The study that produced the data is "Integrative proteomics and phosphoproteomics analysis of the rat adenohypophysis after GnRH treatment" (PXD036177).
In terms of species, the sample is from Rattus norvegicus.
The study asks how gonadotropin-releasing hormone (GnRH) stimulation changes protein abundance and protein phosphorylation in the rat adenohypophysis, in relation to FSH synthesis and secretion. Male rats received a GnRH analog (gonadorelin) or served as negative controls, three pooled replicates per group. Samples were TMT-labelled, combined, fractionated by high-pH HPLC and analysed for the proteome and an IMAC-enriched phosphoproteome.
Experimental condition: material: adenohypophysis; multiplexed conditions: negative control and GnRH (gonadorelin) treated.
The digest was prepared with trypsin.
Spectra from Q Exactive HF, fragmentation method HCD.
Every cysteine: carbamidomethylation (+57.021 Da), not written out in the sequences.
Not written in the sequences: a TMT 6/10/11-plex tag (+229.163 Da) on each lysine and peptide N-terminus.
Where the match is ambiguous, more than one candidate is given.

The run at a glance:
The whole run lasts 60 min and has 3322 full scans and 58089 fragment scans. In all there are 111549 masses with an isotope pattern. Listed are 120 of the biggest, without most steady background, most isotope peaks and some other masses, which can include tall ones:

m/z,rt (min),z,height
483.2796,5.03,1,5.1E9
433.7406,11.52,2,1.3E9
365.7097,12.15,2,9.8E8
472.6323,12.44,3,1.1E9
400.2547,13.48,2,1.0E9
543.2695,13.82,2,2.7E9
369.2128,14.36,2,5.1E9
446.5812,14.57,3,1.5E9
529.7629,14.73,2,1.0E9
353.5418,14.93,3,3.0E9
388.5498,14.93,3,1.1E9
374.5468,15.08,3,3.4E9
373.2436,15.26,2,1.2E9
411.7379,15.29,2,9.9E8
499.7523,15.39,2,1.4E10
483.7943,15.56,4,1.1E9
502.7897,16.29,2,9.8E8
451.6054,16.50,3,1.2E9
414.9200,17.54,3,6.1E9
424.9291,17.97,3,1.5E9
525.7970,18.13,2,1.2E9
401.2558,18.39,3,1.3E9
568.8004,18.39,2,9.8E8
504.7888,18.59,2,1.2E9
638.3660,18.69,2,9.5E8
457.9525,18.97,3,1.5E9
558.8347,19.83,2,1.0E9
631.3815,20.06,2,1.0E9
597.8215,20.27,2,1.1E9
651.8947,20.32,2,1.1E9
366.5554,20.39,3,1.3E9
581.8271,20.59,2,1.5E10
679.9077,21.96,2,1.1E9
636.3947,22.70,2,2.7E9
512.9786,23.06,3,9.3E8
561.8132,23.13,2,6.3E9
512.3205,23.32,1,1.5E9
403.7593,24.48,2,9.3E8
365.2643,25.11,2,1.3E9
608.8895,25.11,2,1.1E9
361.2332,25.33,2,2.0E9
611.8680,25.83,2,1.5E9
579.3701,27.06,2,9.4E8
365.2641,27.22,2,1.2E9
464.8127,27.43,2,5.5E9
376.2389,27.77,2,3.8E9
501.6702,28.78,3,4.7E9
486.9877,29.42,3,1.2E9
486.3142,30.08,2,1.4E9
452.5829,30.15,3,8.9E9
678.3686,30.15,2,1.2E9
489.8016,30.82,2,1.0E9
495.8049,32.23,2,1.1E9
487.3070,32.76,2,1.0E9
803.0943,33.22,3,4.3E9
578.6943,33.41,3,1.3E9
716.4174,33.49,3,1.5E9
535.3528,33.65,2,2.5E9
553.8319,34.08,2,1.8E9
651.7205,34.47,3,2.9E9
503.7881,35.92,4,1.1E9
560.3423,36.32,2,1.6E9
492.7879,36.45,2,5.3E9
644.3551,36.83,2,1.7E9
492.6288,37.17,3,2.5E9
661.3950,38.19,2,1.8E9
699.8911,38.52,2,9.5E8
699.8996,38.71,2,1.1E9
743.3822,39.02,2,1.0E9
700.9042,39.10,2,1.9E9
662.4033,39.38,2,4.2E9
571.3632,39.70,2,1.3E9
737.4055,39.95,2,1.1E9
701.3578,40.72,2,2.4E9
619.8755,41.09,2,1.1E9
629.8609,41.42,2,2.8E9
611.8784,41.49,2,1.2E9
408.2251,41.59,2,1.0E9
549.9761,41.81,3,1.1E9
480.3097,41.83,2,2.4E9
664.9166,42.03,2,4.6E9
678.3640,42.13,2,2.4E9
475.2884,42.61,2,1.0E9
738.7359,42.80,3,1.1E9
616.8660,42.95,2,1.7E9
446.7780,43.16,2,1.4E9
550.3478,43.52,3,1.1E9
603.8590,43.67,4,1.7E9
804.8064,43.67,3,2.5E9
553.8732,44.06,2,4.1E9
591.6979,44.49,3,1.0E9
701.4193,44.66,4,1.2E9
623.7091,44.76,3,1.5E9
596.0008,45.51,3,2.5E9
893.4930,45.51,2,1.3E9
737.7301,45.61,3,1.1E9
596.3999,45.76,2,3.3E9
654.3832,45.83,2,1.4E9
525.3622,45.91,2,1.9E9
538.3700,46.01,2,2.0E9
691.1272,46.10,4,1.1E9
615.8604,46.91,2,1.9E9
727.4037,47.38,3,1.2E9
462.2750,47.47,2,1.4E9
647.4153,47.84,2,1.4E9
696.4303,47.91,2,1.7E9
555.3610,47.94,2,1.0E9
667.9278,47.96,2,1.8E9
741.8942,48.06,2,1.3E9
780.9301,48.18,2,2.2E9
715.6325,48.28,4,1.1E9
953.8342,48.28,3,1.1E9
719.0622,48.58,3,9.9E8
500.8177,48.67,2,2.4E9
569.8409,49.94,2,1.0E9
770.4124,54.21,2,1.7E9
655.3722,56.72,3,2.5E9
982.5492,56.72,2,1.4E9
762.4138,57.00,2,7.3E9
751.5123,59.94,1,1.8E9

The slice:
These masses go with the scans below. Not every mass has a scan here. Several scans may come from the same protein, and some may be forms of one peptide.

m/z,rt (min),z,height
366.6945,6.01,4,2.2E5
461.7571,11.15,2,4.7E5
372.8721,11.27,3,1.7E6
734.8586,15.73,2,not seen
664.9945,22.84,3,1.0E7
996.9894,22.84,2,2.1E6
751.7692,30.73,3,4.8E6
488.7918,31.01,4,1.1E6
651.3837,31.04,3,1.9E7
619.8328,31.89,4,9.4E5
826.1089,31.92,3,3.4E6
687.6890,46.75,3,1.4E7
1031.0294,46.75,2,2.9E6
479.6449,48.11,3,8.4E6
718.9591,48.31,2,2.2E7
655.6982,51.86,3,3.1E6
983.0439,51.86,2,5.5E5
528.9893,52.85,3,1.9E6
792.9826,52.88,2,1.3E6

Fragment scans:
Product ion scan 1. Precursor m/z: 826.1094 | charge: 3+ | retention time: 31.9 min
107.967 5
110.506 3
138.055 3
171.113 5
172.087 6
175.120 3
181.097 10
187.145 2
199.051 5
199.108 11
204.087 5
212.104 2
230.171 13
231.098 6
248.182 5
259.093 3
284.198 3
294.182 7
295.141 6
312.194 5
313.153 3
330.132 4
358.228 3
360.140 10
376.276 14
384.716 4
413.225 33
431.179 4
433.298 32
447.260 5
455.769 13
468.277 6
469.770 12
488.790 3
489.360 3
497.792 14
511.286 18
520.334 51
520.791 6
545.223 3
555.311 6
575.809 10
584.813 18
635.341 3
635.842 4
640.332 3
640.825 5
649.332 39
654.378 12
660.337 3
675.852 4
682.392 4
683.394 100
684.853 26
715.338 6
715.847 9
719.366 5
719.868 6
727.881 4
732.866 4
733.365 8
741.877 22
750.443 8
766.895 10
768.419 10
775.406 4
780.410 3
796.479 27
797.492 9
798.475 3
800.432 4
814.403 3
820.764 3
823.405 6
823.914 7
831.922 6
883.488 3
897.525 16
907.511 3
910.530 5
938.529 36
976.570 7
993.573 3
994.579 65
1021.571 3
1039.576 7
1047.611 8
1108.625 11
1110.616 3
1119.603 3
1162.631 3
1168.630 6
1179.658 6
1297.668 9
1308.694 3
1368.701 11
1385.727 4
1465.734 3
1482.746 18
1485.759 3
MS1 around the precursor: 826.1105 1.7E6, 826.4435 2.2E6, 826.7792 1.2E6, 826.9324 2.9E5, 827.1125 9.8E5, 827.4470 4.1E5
Peak annotations: 683.394 [y4], 994.579 [y7], 520.334 [y3], 649.332 [b10(2+)], 938.529 [b7], 413.225 [b6(2+)], 433.298 [y2], 796.479 [y5], 684.853 [b11(2+)], 741.877 [b12(2+)], 584.813 [b9(2+)], 1482.746 [b12], 511.286 [b8-H2O(2+)], 897.525 [y6], 376.276 [y1], 497.792 [y7(2+)], 230.171 [whole tag], 469.770 [b7(2+)], 654.378 [b4], 1368.701 [b11], 199.108 [int. PT], 1108.625 [y8], 181.097 [int. PT-H2O], 768.419 [b5], 575.809 [b9-H2O(2+)], 360.140 [int. TEE], 1297.668 [b10], 733.365 [b12-NH3(2+)], 1039.576 [b8], 294.182 [int. PTI-H2O], 976.570 [y7-H2O], 1168.630 [b9], 231.098 [int. TE], 555.311 [b3], 468.277 [b2], 295.141 [int. NPT-H2O], 1179.658 [y9], 831.922 [b14-H2O(2+)], 312.194 [int. PTI], 171.113 [int. GI], 640.825 [b10-NH3(2+)], 910.530 [a7], 431.179 [int. TEEA], 330.132 [int. EEA], 675.852 [b11-H2O(2+)], 384.716 [b5(2+)], 732.866 [b12-H2O(2+)], 259.093 [int. EE], 1021.571 [b8-H2O], 1162.631 [y9-NH3], 1308.694 [y10], 313.153 [int. NPT], 640.332 [b10-H2O(2+)], 488.790 [y7-H2O(2+)], 212.104 [int. NP]
Top hit: THSVNGITEEANPTIYSGK 99%

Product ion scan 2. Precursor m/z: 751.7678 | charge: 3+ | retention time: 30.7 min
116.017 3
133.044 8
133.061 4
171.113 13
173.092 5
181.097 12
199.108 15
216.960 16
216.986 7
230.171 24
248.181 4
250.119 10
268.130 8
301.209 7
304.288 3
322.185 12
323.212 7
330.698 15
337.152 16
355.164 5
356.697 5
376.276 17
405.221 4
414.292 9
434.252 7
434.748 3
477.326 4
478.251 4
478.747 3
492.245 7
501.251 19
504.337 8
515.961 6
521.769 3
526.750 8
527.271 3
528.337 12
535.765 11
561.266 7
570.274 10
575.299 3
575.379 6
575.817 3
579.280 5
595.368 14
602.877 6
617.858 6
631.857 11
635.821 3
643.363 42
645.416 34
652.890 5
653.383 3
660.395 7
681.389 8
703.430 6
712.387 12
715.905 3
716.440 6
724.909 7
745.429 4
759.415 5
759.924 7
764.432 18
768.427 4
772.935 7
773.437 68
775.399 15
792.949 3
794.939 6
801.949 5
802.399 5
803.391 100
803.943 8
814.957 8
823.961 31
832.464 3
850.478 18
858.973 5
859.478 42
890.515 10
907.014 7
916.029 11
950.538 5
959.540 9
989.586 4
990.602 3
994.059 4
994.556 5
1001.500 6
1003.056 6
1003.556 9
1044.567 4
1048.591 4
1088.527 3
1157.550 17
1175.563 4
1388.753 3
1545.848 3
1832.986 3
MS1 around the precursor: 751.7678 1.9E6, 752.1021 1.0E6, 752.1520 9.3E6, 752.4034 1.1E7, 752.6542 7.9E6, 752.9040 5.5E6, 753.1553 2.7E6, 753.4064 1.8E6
Peak annotations: none
Top hit: no reliable match

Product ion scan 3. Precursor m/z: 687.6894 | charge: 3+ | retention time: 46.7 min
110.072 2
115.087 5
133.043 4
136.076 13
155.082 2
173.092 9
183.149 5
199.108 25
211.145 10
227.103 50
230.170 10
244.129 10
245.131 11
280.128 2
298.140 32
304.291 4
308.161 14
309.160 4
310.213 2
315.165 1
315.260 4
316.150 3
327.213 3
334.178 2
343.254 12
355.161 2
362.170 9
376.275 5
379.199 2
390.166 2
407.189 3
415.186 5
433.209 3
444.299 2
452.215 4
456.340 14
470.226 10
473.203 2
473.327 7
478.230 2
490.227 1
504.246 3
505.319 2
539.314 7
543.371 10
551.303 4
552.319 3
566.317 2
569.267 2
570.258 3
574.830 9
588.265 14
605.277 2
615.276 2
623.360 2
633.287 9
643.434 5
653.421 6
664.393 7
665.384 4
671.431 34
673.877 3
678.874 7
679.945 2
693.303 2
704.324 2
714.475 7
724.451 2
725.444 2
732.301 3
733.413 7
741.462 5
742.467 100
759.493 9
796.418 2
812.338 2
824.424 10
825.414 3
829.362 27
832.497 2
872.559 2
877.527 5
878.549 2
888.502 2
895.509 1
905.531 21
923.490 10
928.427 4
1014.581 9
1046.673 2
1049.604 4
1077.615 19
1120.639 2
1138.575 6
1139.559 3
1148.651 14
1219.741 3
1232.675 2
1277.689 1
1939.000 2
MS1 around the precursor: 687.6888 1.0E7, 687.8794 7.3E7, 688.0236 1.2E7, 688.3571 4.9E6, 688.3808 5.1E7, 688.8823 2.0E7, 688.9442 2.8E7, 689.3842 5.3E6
Peak annotations: 829.362 [y8], 136.076 [immonium Y], 923.490 [b6], 824.424 [b5], 230.170 [whole tag], 664.393 [b4], 1138.575 [y11], 415.186 [y8(2+)], 133.043 [immonium C(cam)], 551.303 [b3], 928.427 [y9], 732.301 [y7], 1232.675 [b9], 812.338 [y8-NH3]
Top hit: SYALCVPLVPGEGCGPR 90%

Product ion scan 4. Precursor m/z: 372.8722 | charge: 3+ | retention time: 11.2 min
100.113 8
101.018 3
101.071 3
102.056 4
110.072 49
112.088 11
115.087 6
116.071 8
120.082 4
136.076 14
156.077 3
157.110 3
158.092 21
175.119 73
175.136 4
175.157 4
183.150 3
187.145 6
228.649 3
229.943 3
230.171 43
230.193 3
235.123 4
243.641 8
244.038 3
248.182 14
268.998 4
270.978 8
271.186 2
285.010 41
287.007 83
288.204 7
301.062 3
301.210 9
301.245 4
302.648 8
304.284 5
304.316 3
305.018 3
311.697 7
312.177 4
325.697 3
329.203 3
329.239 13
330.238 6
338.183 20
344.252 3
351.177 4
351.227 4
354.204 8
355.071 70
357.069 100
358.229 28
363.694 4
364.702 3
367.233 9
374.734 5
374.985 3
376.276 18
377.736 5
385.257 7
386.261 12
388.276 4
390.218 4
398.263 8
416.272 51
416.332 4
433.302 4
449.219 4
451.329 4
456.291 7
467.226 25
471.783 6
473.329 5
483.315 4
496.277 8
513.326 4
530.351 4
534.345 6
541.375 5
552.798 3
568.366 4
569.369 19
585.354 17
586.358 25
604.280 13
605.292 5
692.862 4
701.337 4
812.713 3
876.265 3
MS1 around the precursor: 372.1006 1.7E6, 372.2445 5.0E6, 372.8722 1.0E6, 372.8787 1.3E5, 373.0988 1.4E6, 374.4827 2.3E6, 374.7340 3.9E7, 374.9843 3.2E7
Peak annotations: 175.119 [y1], 416.272 [b2], 110.072 [immonium H], 230.171 [whole tag], 467.226 [y3], 158.092 [y1-NH3], 338.183 [y2], 136.076 [immonium Y], 604.280 [y4], 329.239 [b1], 112.088 [immonium R-NH3], 398.263 [b2-H2O], 302.648 [y4(2+)], 513.326 [b3], 388.276 [a2], 351.177 [y5(2+)], 102.056 [immonium E], 390.218 [b5(2+)], 449.219 [y3-H2O], 701.337 [y5], 301.245 [a1], 325.697 [b4(2+)], 157.110 [y1-H2O]
Top hit: VSPHEYR 99%

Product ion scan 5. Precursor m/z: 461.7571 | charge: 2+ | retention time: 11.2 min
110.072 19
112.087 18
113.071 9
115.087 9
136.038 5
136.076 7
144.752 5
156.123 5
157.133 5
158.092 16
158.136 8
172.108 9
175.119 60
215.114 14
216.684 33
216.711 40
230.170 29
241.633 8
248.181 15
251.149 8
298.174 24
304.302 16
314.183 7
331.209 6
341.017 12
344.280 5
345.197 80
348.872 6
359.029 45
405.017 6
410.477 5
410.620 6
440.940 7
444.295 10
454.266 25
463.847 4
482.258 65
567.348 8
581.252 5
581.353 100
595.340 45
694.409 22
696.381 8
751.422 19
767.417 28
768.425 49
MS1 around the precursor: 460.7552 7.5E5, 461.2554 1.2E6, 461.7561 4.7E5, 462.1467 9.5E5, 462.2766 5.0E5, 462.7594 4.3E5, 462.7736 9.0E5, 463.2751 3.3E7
Peak annotations: none
Top hit: none found

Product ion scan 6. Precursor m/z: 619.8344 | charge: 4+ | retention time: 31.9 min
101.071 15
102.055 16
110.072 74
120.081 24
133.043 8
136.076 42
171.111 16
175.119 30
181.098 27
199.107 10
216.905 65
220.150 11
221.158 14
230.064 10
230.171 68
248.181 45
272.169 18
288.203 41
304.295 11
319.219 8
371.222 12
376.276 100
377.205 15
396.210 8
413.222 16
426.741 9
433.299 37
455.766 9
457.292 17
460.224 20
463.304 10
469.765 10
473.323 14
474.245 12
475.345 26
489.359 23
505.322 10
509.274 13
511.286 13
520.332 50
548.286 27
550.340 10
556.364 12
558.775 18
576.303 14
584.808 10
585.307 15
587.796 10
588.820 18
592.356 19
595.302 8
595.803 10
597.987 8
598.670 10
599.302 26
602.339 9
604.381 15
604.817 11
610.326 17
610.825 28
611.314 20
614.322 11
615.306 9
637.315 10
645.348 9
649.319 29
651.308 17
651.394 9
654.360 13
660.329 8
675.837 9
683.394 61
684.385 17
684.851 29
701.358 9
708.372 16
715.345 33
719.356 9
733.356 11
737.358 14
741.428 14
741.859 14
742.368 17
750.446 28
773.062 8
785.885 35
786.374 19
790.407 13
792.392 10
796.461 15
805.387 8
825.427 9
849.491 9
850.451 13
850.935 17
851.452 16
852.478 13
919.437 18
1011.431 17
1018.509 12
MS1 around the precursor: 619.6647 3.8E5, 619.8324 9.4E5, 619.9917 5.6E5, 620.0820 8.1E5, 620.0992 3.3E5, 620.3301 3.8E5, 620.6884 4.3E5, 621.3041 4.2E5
The same neutral mass as scan 1, in a different charge state and at about the same time. The peaks in common include scan 1's b7(2+), b9(2+), b11(2+), y1, y2, y3, y4 and y5.
Peak annotations: 376.276 [y1], 110.072 [immonium H], 230.171 [whole tag], 683.394 [y4], 520.332 [y3], 136.076 [immonium Y], 433.299 [y2], 684.851 [b11(2+)], 102.055 [immonium E], 413.222 [b6(2+)], 796.461 [y5], 585.307 [b9(2+)+i], 576.303 [b9-NH3(2+)], 741.859 [b12(2+)], 790.407 [b13(2+)], 511.286 [b8-H2O(2+)], 733.356 [b12-NH3(2+)], 584.808 [b9(2+)], 469.765 [b7(2+)], 825.427 [b6], 675.837 [b11-H2O(2+)]
Top hit: THSVNGITEEANPTIYSGK 99%

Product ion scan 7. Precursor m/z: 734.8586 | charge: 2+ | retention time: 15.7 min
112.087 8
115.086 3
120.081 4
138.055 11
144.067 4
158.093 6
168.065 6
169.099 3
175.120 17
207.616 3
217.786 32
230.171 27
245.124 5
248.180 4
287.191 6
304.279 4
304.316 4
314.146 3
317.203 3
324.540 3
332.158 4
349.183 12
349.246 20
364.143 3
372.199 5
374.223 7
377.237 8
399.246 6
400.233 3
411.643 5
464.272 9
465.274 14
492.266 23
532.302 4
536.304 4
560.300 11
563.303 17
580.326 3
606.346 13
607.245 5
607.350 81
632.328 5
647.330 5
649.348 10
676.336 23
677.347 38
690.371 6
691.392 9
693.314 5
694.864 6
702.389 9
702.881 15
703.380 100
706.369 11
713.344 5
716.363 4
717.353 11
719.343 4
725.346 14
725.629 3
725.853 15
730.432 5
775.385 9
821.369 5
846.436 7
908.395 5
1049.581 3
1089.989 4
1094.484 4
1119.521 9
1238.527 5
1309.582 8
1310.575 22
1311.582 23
Peak annotations: 230.171 [whole tag], 175.120 [y1], 725.853 [p-NH3(2+)], 725.346 [p-H2O(2+)], 349.183 [y3], 560.300 [b3], 775.385 [b5], 1119.521 [b9], 112.087 [immonium R-NH3], 374.223 [b2], 846.436 [b6], 158.093 [y1-NH3], 287.191 [b1], 908.395 [y9], 245.124 [y2-NH3], 647.330 [b4], 693.314 [y7], 821.369 [y8], 1094.484 [y10], 532.302 [a3], 332.158 [y3-NH3]
Top hit: GSWSQASGESSR picked at isotope +1 99%

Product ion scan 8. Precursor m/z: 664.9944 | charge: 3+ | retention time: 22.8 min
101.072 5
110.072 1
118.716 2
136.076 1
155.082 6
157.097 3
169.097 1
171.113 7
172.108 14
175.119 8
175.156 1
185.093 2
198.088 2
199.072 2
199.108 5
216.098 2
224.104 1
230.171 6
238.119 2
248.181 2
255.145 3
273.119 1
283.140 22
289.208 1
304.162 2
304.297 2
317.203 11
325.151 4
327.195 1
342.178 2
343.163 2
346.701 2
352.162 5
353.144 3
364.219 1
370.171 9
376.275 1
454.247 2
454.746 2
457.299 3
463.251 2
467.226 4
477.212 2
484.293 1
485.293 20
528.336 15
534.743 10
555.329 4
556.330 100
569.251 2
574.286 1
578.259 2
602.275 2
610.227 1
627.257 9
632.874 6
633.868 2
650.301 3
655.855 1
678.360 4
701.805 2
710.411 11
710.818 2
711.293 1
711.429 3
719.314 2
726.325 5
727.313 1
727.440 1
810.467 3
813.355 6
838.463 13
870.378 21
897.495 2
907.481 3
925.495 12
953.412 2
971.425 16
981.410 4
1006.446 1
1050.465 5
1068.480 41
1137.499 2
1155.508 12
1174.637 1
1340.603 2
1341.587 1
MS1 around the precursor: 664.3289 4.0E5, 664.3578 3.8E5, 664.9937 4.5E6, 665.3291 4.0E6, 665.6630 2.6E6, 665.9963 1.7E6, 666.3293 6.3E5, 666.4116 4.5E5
Peak annotations: 556.330 [b4], 1068.480 [y9], 283.140 [int. PGQ], 870.378 [y7], 485.293 [b3], 971.425 [y8], 528.336 [a4], 838.463 [b7], 925.495 [b8], 1155.508 [y10], 317.203 [b1], 710.411 [b6], 534.743 [y9(2+)], 370.171 [int. PGQS], 627.257 [y4], 175.119 [y1], 171.113 [int. PT-CO], 155.082 [int. PG], 813.355 [y6], 230.171 [whole tag], 726.325 [y5], 101.072 [immonium Q], 1050.465 [y9-H2O], 199.108 [int. PT], 467.226 [y3], 810.467 [a7], 457.299 [a3], 157.097 [int. SP-CO], 907.481 [b8-H2O], 216.098 [int. QS], 1137.499 [y10-H2O], 569.251 [y10-H2O(2+)], 1340.603 [y12], 897.495 [a8], 953.412 [y8-H2O], 304.162 [y2], 710.818 [y13-NH3(2+)], 185.093 [int. SP], 578.259 [y10(2+)], 198.088 [int. QS-H2O], 477.212 [y8-H2O(2+)], 343.163 [int. SPTG], 610.227 [y4-NH3], 273.119 [int. GQS], 289.208 [a1], 169.097 [int. PA], 136.076 [immonium Y]
Top hit: SPAAPGQSPTGSVCYER 99%

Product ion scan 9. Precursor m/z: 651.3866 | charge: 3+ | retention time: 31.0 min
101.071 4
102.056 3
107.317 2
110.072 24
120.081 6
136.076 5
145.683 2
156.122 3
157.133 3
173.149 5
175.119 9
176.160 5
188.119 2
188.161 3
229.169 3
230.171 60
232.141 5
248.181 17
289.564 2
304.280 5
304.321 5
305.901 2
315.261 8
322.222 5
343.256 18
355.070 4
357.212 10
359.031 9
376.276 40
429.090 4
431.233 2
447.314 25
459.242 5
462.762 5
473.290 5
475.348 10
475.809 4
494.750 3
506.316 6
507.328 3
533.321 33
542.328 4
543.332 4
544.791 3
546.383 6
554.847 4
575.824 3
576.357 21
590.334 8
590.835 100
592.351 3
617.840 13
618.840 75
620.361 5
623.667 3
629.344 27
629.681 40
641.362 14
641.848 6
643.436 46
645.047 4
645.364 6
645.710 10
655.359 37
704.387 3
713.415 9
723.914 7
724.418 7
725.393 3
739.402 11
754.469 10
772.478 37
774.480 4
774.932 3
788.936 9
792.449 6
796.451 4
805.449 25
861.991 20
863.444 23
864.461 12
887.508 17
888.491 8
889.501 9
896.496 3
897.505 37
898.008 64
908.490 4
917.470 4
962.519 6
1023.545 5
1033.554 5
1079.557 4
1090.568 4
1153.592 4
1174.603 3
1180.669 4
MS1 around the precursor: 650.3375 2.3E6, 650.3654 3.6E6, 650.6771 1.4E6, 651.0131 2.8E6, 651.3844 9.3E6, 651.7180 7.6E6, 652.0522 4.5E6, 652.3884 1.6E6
Peak annotations: 590.835 [b6(2+)], 230.171 [whole tag], 643.436 [y4], 376.276 [y1], 772.478 [y5], 655.359 [b7(2+)], 533.321 [b5(2+)], 805.449 [y10(2+)], 343.256 [b1], 887.508 [y6], 739.402 [b9(2+)], 645.710 [p-NH3(3+)], 475.348 [y2], 754.469 [y5-H2O], 788.936 [b10(2+)], 315.261 [a1], 724.418 [y9(2+)+i], 723.914 [y9(2+)], 506.316 [b2], 546.383 [y3], 322.222 [y4(2+)], 136.076 [immonium Y], 475.809 [b4(2+)], 1180.669 [b6], 796.451 [y10-H2O(2+)], 102.056 [immonium E]
Top hit: LYSKDDEPAVK 99%

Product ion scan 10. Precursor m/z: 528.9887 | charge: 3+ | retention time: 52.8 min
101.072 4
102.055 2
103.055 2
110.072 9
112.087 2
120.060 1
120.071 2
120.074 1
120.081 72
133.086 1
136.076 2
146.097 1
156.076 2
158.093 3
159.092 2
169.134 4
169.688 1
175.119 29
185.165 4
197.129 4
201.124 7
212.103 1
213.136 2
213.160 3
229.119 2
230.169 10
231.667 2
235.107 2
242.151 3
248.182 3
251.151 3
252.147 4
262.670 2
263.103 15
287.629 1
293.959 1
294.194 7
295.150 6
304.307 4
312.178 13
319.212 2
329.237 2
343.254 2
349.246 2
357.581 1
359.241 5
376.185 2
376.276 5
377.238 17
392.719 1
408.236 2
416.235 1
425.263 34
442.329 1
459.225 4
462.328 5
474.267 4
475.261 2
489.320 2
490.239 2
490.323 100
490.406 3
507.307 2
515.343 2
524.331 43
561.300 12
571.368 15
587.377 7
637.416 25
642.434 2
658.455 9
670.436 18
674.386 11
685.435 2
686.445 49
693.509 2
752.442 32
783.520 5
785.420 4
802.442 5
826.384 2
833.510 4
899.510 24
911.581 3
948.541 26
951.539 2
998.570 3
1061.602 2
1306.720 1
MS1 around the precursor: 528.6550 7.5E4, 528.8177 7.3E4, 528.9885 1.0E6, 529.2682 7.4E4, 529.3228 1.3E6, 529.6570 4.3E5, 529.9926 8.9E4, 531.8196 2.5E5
Peak annotations: 490.323 [b2], 120.081 [immonium F], 686.445 [b4], 524.331 [y4], 425.263 [y3], 752.442 [y6], 175.119 [y1], 948.541 [b6], 637.416 [y5], 899.510 [y7], 377.238 [b1], 263.103 [int. FD], 312.178 [y2], 230.169 [whole tag], 110.072 [immonium H], 658.455 [a4], 587.377 [b3], 201.124 [int. DI-CO], 295.150 [y2-NH3], 462.328 [a2], 197.129 [int. PV], 185.165 [int. IV-CO], 169.134 [int. PV-CO], 459.225 [int. PVFD], 833.510 [b5], 251.151 [int. IH], 158.093 [y1-NH3], 213.160 [int. IV], 112.087 [immonium R-NH3], 262.670 [y4(2+)], 376.185 [int. FDI], 408.236 [y3-NH3], 507.307 [y4-NH3], 229.119 [int. DI], 213.136 [y3(2+)], 319.212 [y5(2+)], 235.107 [int. FD-CO], 349.246 [a1]
Top hit: FLPVFDIVIHR 99%

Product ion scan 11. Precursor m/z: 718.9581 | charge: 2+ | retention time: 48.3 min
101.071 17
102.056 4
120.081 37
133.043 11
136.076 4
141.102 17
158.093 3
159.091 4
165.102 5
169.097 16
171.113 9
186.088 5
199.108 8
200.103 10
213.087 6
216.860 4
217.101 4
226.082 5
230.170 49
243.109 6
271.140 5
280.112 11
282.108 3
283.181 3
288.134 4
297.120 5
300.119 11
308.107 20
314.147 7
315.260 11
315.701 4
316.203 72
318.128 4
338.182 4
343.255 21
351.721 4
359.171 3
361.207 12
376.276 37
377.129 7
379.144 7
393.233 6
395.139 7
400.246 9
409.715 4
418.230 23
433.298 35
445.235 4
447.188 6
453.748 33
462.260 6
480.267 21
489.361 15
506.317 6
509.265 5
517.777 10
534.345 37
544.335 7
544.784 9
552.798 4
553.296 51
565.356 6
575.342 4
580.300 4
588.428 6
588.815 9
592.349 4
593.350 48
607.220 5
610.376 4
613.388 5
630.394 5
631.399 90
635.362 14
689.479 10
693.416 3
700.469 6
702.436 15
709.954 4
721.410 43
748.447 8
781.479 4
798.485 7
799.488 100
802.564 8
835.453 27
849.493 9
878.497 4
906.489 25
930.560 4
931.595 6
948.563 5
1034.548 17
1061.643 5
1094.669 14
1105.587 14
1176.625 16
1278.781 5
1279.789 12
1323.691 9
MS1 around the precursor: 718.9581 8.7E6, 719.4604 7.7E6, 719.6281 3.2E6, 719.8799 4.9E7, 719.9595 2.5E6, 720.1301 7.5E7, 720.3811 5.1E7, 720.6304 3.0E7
Peak annotations: 230.170 [whole tag], 376.276 [y1], 343.255 [b1], 489.361 [y2], 1094.669 [y7], 635.362 [b3], 315.260 [a1], 689.479 [y4], 849.493 [b5], 748.447 [b4], 802.564 [y5], 588.428 [y3], 506.317 [b2], 948.563 [b6], 1061.643 [b7], 930.560 [b6-H2O], 709.954 [p-H2O(2+)], 136.076 [immonium Y], 102.056 [immonium E]
Top hit: IYELTVLK 90%

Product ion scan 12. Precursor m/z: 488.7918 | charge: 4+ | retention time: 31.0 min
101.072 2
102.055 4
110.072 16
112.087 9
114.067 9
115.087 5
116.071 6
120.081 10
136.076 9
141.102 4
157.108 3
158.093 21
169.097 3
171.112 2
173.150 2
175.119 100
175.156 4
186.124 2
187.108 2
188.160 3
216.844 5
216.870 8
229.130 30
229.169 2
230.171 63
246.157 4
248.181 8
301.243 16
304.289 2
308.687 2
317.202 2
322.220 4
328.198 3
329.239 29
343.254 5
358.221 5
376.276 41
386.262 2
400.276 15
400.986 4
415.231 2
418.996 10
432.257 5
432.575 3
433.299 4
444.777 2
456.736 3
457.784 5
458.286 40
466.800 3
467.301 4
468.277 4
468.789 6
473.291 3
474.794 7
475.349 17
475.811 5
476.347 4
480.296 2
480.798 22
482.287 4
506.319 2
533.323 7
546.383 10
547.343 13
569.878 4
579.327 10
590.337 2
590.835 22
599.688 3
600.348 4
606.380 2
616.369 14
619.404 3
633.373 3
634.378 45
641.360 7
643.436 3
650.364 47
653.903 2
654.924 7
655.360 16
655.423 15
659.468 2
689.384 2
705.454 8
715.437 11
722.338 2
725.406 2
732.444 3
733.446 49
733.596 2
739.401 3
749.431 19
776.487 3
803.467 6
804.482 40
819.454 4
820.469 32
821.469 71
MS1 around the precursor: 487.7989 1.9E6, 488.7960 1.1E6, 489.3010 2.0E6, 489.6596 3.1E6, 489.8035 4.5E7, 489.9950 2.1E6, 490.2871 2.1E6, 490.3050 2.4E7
Same neutral mass as scan 9, in a different charge state and at about the same time. The peaks in common include scan 9's b6(2+), b7(2+), b9(2+), y1, y2, y3, y4 and y4(2+).
Peak annotations: 230.171 [whole tag], 376.276 [y1], 590.835 [b6(2+)], 475.349 [y2], 655.360 [b7(2+)], 546.383 [y3], 136.076 [immonium Y], 533.323 [b5(2+)], 343.254 [b1], 475.811 [b4(2+)], 322.220 [y4(2+)], 467.301 [b4-NH3(2+)], 102.055 [immonium E], 739.401 [b9(2+)], 466.800 [b4-H2O(2+)], 643.436 [y4], 506.319 [b2]
Top hit: LYSKDDEPAVK 90%

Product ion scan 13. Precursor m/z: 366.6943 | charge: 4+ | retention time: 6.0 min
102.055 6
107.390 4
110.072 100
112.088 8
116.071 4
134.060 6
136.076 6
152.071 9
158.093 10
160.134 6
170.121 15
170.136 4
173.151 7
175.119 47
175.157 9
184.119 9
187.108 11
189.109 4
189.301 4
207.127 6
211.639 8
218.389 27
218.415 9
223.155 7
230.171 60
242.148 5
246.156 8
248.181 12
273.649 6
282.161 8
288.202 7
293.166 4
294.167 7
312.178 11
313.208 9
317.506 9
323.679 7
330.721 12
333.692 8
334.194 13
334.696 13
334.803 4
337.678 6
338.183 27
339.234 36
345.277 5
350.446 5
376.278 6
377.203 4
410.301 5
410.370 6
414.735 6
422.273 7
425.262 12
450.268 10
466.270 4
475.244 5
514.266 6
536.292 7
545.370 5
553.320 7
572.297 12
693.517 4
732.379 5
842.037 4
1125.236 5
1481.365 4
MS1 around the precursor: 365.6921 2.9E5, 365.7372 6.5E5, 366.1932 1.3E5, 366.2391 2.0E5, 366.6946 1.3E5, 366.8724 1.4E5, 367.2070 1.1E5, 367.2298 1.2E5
Peak annotations: 110.072 [immonium H], 230.171 [whole tag], 175.119 [y1], 338.183 [y2], 572.297 [y4], 158.093 [y1-NH3], 450.268 [b2-CH4SO], 317.506 [y7(3+)], 112.088 [immonium R-NH3], 514.266 [b2], 136.076 [immonium Y], 475.244 [y3], 732.379 [p(2+)], 377.203 [b1]
Top hit: M[+15.9949]HHIQPHYR 98%

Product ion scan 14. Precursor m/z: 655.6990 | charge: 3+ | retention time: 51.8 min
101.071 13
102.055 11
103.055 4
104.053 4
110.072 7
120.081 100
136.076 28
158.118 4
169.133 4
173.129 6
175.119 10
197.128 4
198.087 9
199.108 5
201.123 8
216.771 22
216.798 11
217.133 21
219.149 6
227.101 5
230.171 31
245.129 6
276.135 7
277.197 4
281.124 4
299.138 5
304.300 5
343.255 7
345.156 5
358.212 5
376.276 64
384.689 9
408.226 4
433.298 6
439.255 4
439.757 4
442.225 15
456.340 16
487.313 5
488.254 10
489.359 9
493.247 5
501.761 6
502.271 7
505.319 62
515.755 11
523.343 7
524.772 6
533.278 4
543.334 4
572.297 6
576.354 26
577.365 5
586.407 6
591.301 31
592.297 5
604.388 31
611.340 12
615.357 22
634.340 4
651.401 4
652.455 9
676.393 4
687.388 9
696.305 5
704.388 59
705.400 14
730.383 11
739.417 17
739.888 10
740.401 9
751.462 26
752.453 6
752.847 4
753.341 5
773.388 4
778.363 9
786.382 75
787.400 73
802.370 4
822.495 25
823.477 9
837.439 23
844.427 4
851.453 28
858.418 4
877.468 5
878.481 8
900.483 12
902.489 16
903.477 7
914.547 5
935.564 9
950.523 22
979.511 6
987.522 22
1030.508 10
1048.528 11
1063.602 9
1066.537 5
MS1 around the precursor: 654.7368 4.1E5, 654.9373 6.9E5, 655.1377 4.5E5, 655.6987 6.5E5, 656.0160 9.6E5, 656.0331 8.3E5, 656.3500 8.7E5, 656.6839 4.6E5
Peak annotations: 120.081 [immonium F], 786.382 [b5], 376.276 [y1], 505.319 [y2], 230.171 [whole tag], 604.388 [y3], 751.462 [y4], 822.495 [y5], 739.417 [y11(2+)], 102.055 [immonium E], 1030.508 [b7], 488.254 [b2], 299.138 [int. PSN], 358.212 [int. PFL], 487.313 [y2-H2O], 281.124 [int. PSN-H2O]
Top hit: EEPSNPFLAFVEK 99%
Probably co-isolated: MTELFQSLGDLNNVR, charge 3, m/z 656.02; its peaks: 175.119 [y1], 502.271 [y4], 591.301 [b3], 615.357 [y5], 704.388 [b4], 730.383 [y6], 851.453 [b5], 979.511 [b6], 987.522 [y9]

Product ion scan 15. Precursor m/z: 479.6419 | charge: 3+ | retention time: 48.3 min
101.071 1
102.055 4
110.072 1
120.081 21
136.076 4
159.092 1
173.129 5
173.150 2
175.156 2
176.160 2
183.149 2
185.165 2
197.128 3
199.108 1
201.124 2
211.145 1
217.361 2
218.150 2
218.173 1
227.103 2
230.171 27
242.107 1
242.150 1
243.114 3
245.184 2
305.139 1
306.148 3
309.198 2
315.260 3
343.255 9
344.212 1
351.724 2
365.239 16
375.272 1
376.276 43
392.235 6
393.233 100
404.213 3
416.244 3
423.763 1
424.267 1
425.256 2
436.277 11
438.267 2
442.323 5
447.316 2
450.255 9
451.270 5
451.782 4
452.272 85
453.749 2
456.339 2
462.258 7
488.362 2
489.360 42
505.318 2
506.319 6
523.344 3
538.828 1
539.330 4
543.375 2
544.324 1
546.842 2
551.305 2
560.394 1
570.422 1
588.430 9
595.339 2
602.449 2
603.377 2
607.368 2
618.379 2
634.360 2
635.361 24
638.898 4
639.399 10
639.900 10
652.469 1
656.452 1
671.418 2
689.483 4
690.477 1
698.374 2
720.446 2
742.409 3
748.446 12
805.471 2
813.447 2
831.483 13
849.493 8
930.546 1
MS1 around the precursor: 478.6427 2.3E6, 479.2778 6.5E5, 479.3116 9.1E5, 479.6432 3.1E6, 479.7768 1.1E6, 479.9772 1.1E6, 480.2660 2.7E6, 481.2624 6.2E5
Same neutral mass as scan 11, at another charge and at about the same time. Recurring here: that scan's b2, b3, b4, b5, y1, y2, y3 and y4.
Peak annotations: 376.276 [y1], 489.360 [y2], 230.171 [whole tag], 635.361 [b3], 831.483 [b5-H2O], 748.446 [b4], 343.255 [b1], 588.430 [y3], 849.493 [b5], 506.319 [b2], 102.055 [immonium E], 136.076 [immonium Y], 689.483 [y4], 315.260 [a1], 607.368 [a3], 720.446 [a4], 245.184 [y2(2+)], 538.828 [y7-H2O(2+)], 930.546 [b6-H2O], 570.422 [y3-H2O]
Top hit: IYELTVLK 99%

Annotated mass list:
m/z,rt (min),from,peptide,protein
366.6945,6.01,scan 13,M[+15.9949]HHIQPHYR,Med23
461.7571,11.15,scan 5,unknown,-
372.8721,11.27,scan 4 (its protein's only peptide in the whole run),VSPHEYR,Fbxw17 (rests on one peptide)
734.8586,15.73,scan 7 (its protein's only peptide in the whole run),GSWSQASGESSR picked at isotope +1,Kdm3b (rests on one peptide)
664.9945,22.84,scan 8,SPAAPGQSPTGSVCYER,Csde1
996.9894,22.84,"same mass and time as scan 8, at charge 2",SPAAPGQSPTGSVCYER,Csde1
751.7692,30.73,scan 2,unknown,-
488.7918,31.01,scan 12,LYSKDDEPAVK,Cryzl1
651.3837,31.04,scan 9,LYSKDDEPAVK,Cryzl1
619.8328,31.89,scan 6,THSVNGITEEANPTIYSGK,Csde1
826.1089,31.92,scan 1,THSVNGITEEANPTIYSGK,Csde1
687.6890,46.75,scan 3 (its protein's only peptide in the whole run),SYALCVPLVPGEGCGPR,Cmpk2 (rests on one peptide)
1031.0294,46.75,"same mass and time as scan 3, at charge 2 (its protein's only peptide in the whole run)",SYALCVPLVPGEGCGPR,Cmpk2 (rests on one peptide)
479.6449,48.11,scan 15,IYELTVLK,Celf6
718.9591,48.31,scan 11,IYELTVLK,Celf6
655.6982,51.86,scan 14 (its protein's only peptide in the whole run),EEPSNPFLAFVEK,Kdm3b (rests on one peptide)
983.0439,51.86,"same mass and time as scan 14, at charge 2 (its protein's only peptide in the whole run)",EEPSNPFLAFVEK,Kdm3b (rests on one peptide)
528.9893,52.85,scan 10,FLPVFDIVIHR,Med23
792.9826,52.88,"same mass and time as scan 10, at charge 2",FLPVFDIVIHR,Med23

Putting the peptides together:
- Scans 1, 6 and 8: 2 peptides of Cold shock domain-containing protein E1 (Csde1, P18395). These scans cover residues 116-132 and 582-600 of its 798 residues.
- Scans 7 and 14: 2 peptides of Lysine-specific demethylase (Kdm3b, A0A8I5ZXX2). These scans cover residues 453-464 and 632-644 of its 1762 residues.
- Scans 10 and 13: 2 peptides of Mediator of RNA polymerase II transcription subunit 23 (Med23, Q5EB59). These scans cover residues 612-620 and 963-973 of its 1367 residues.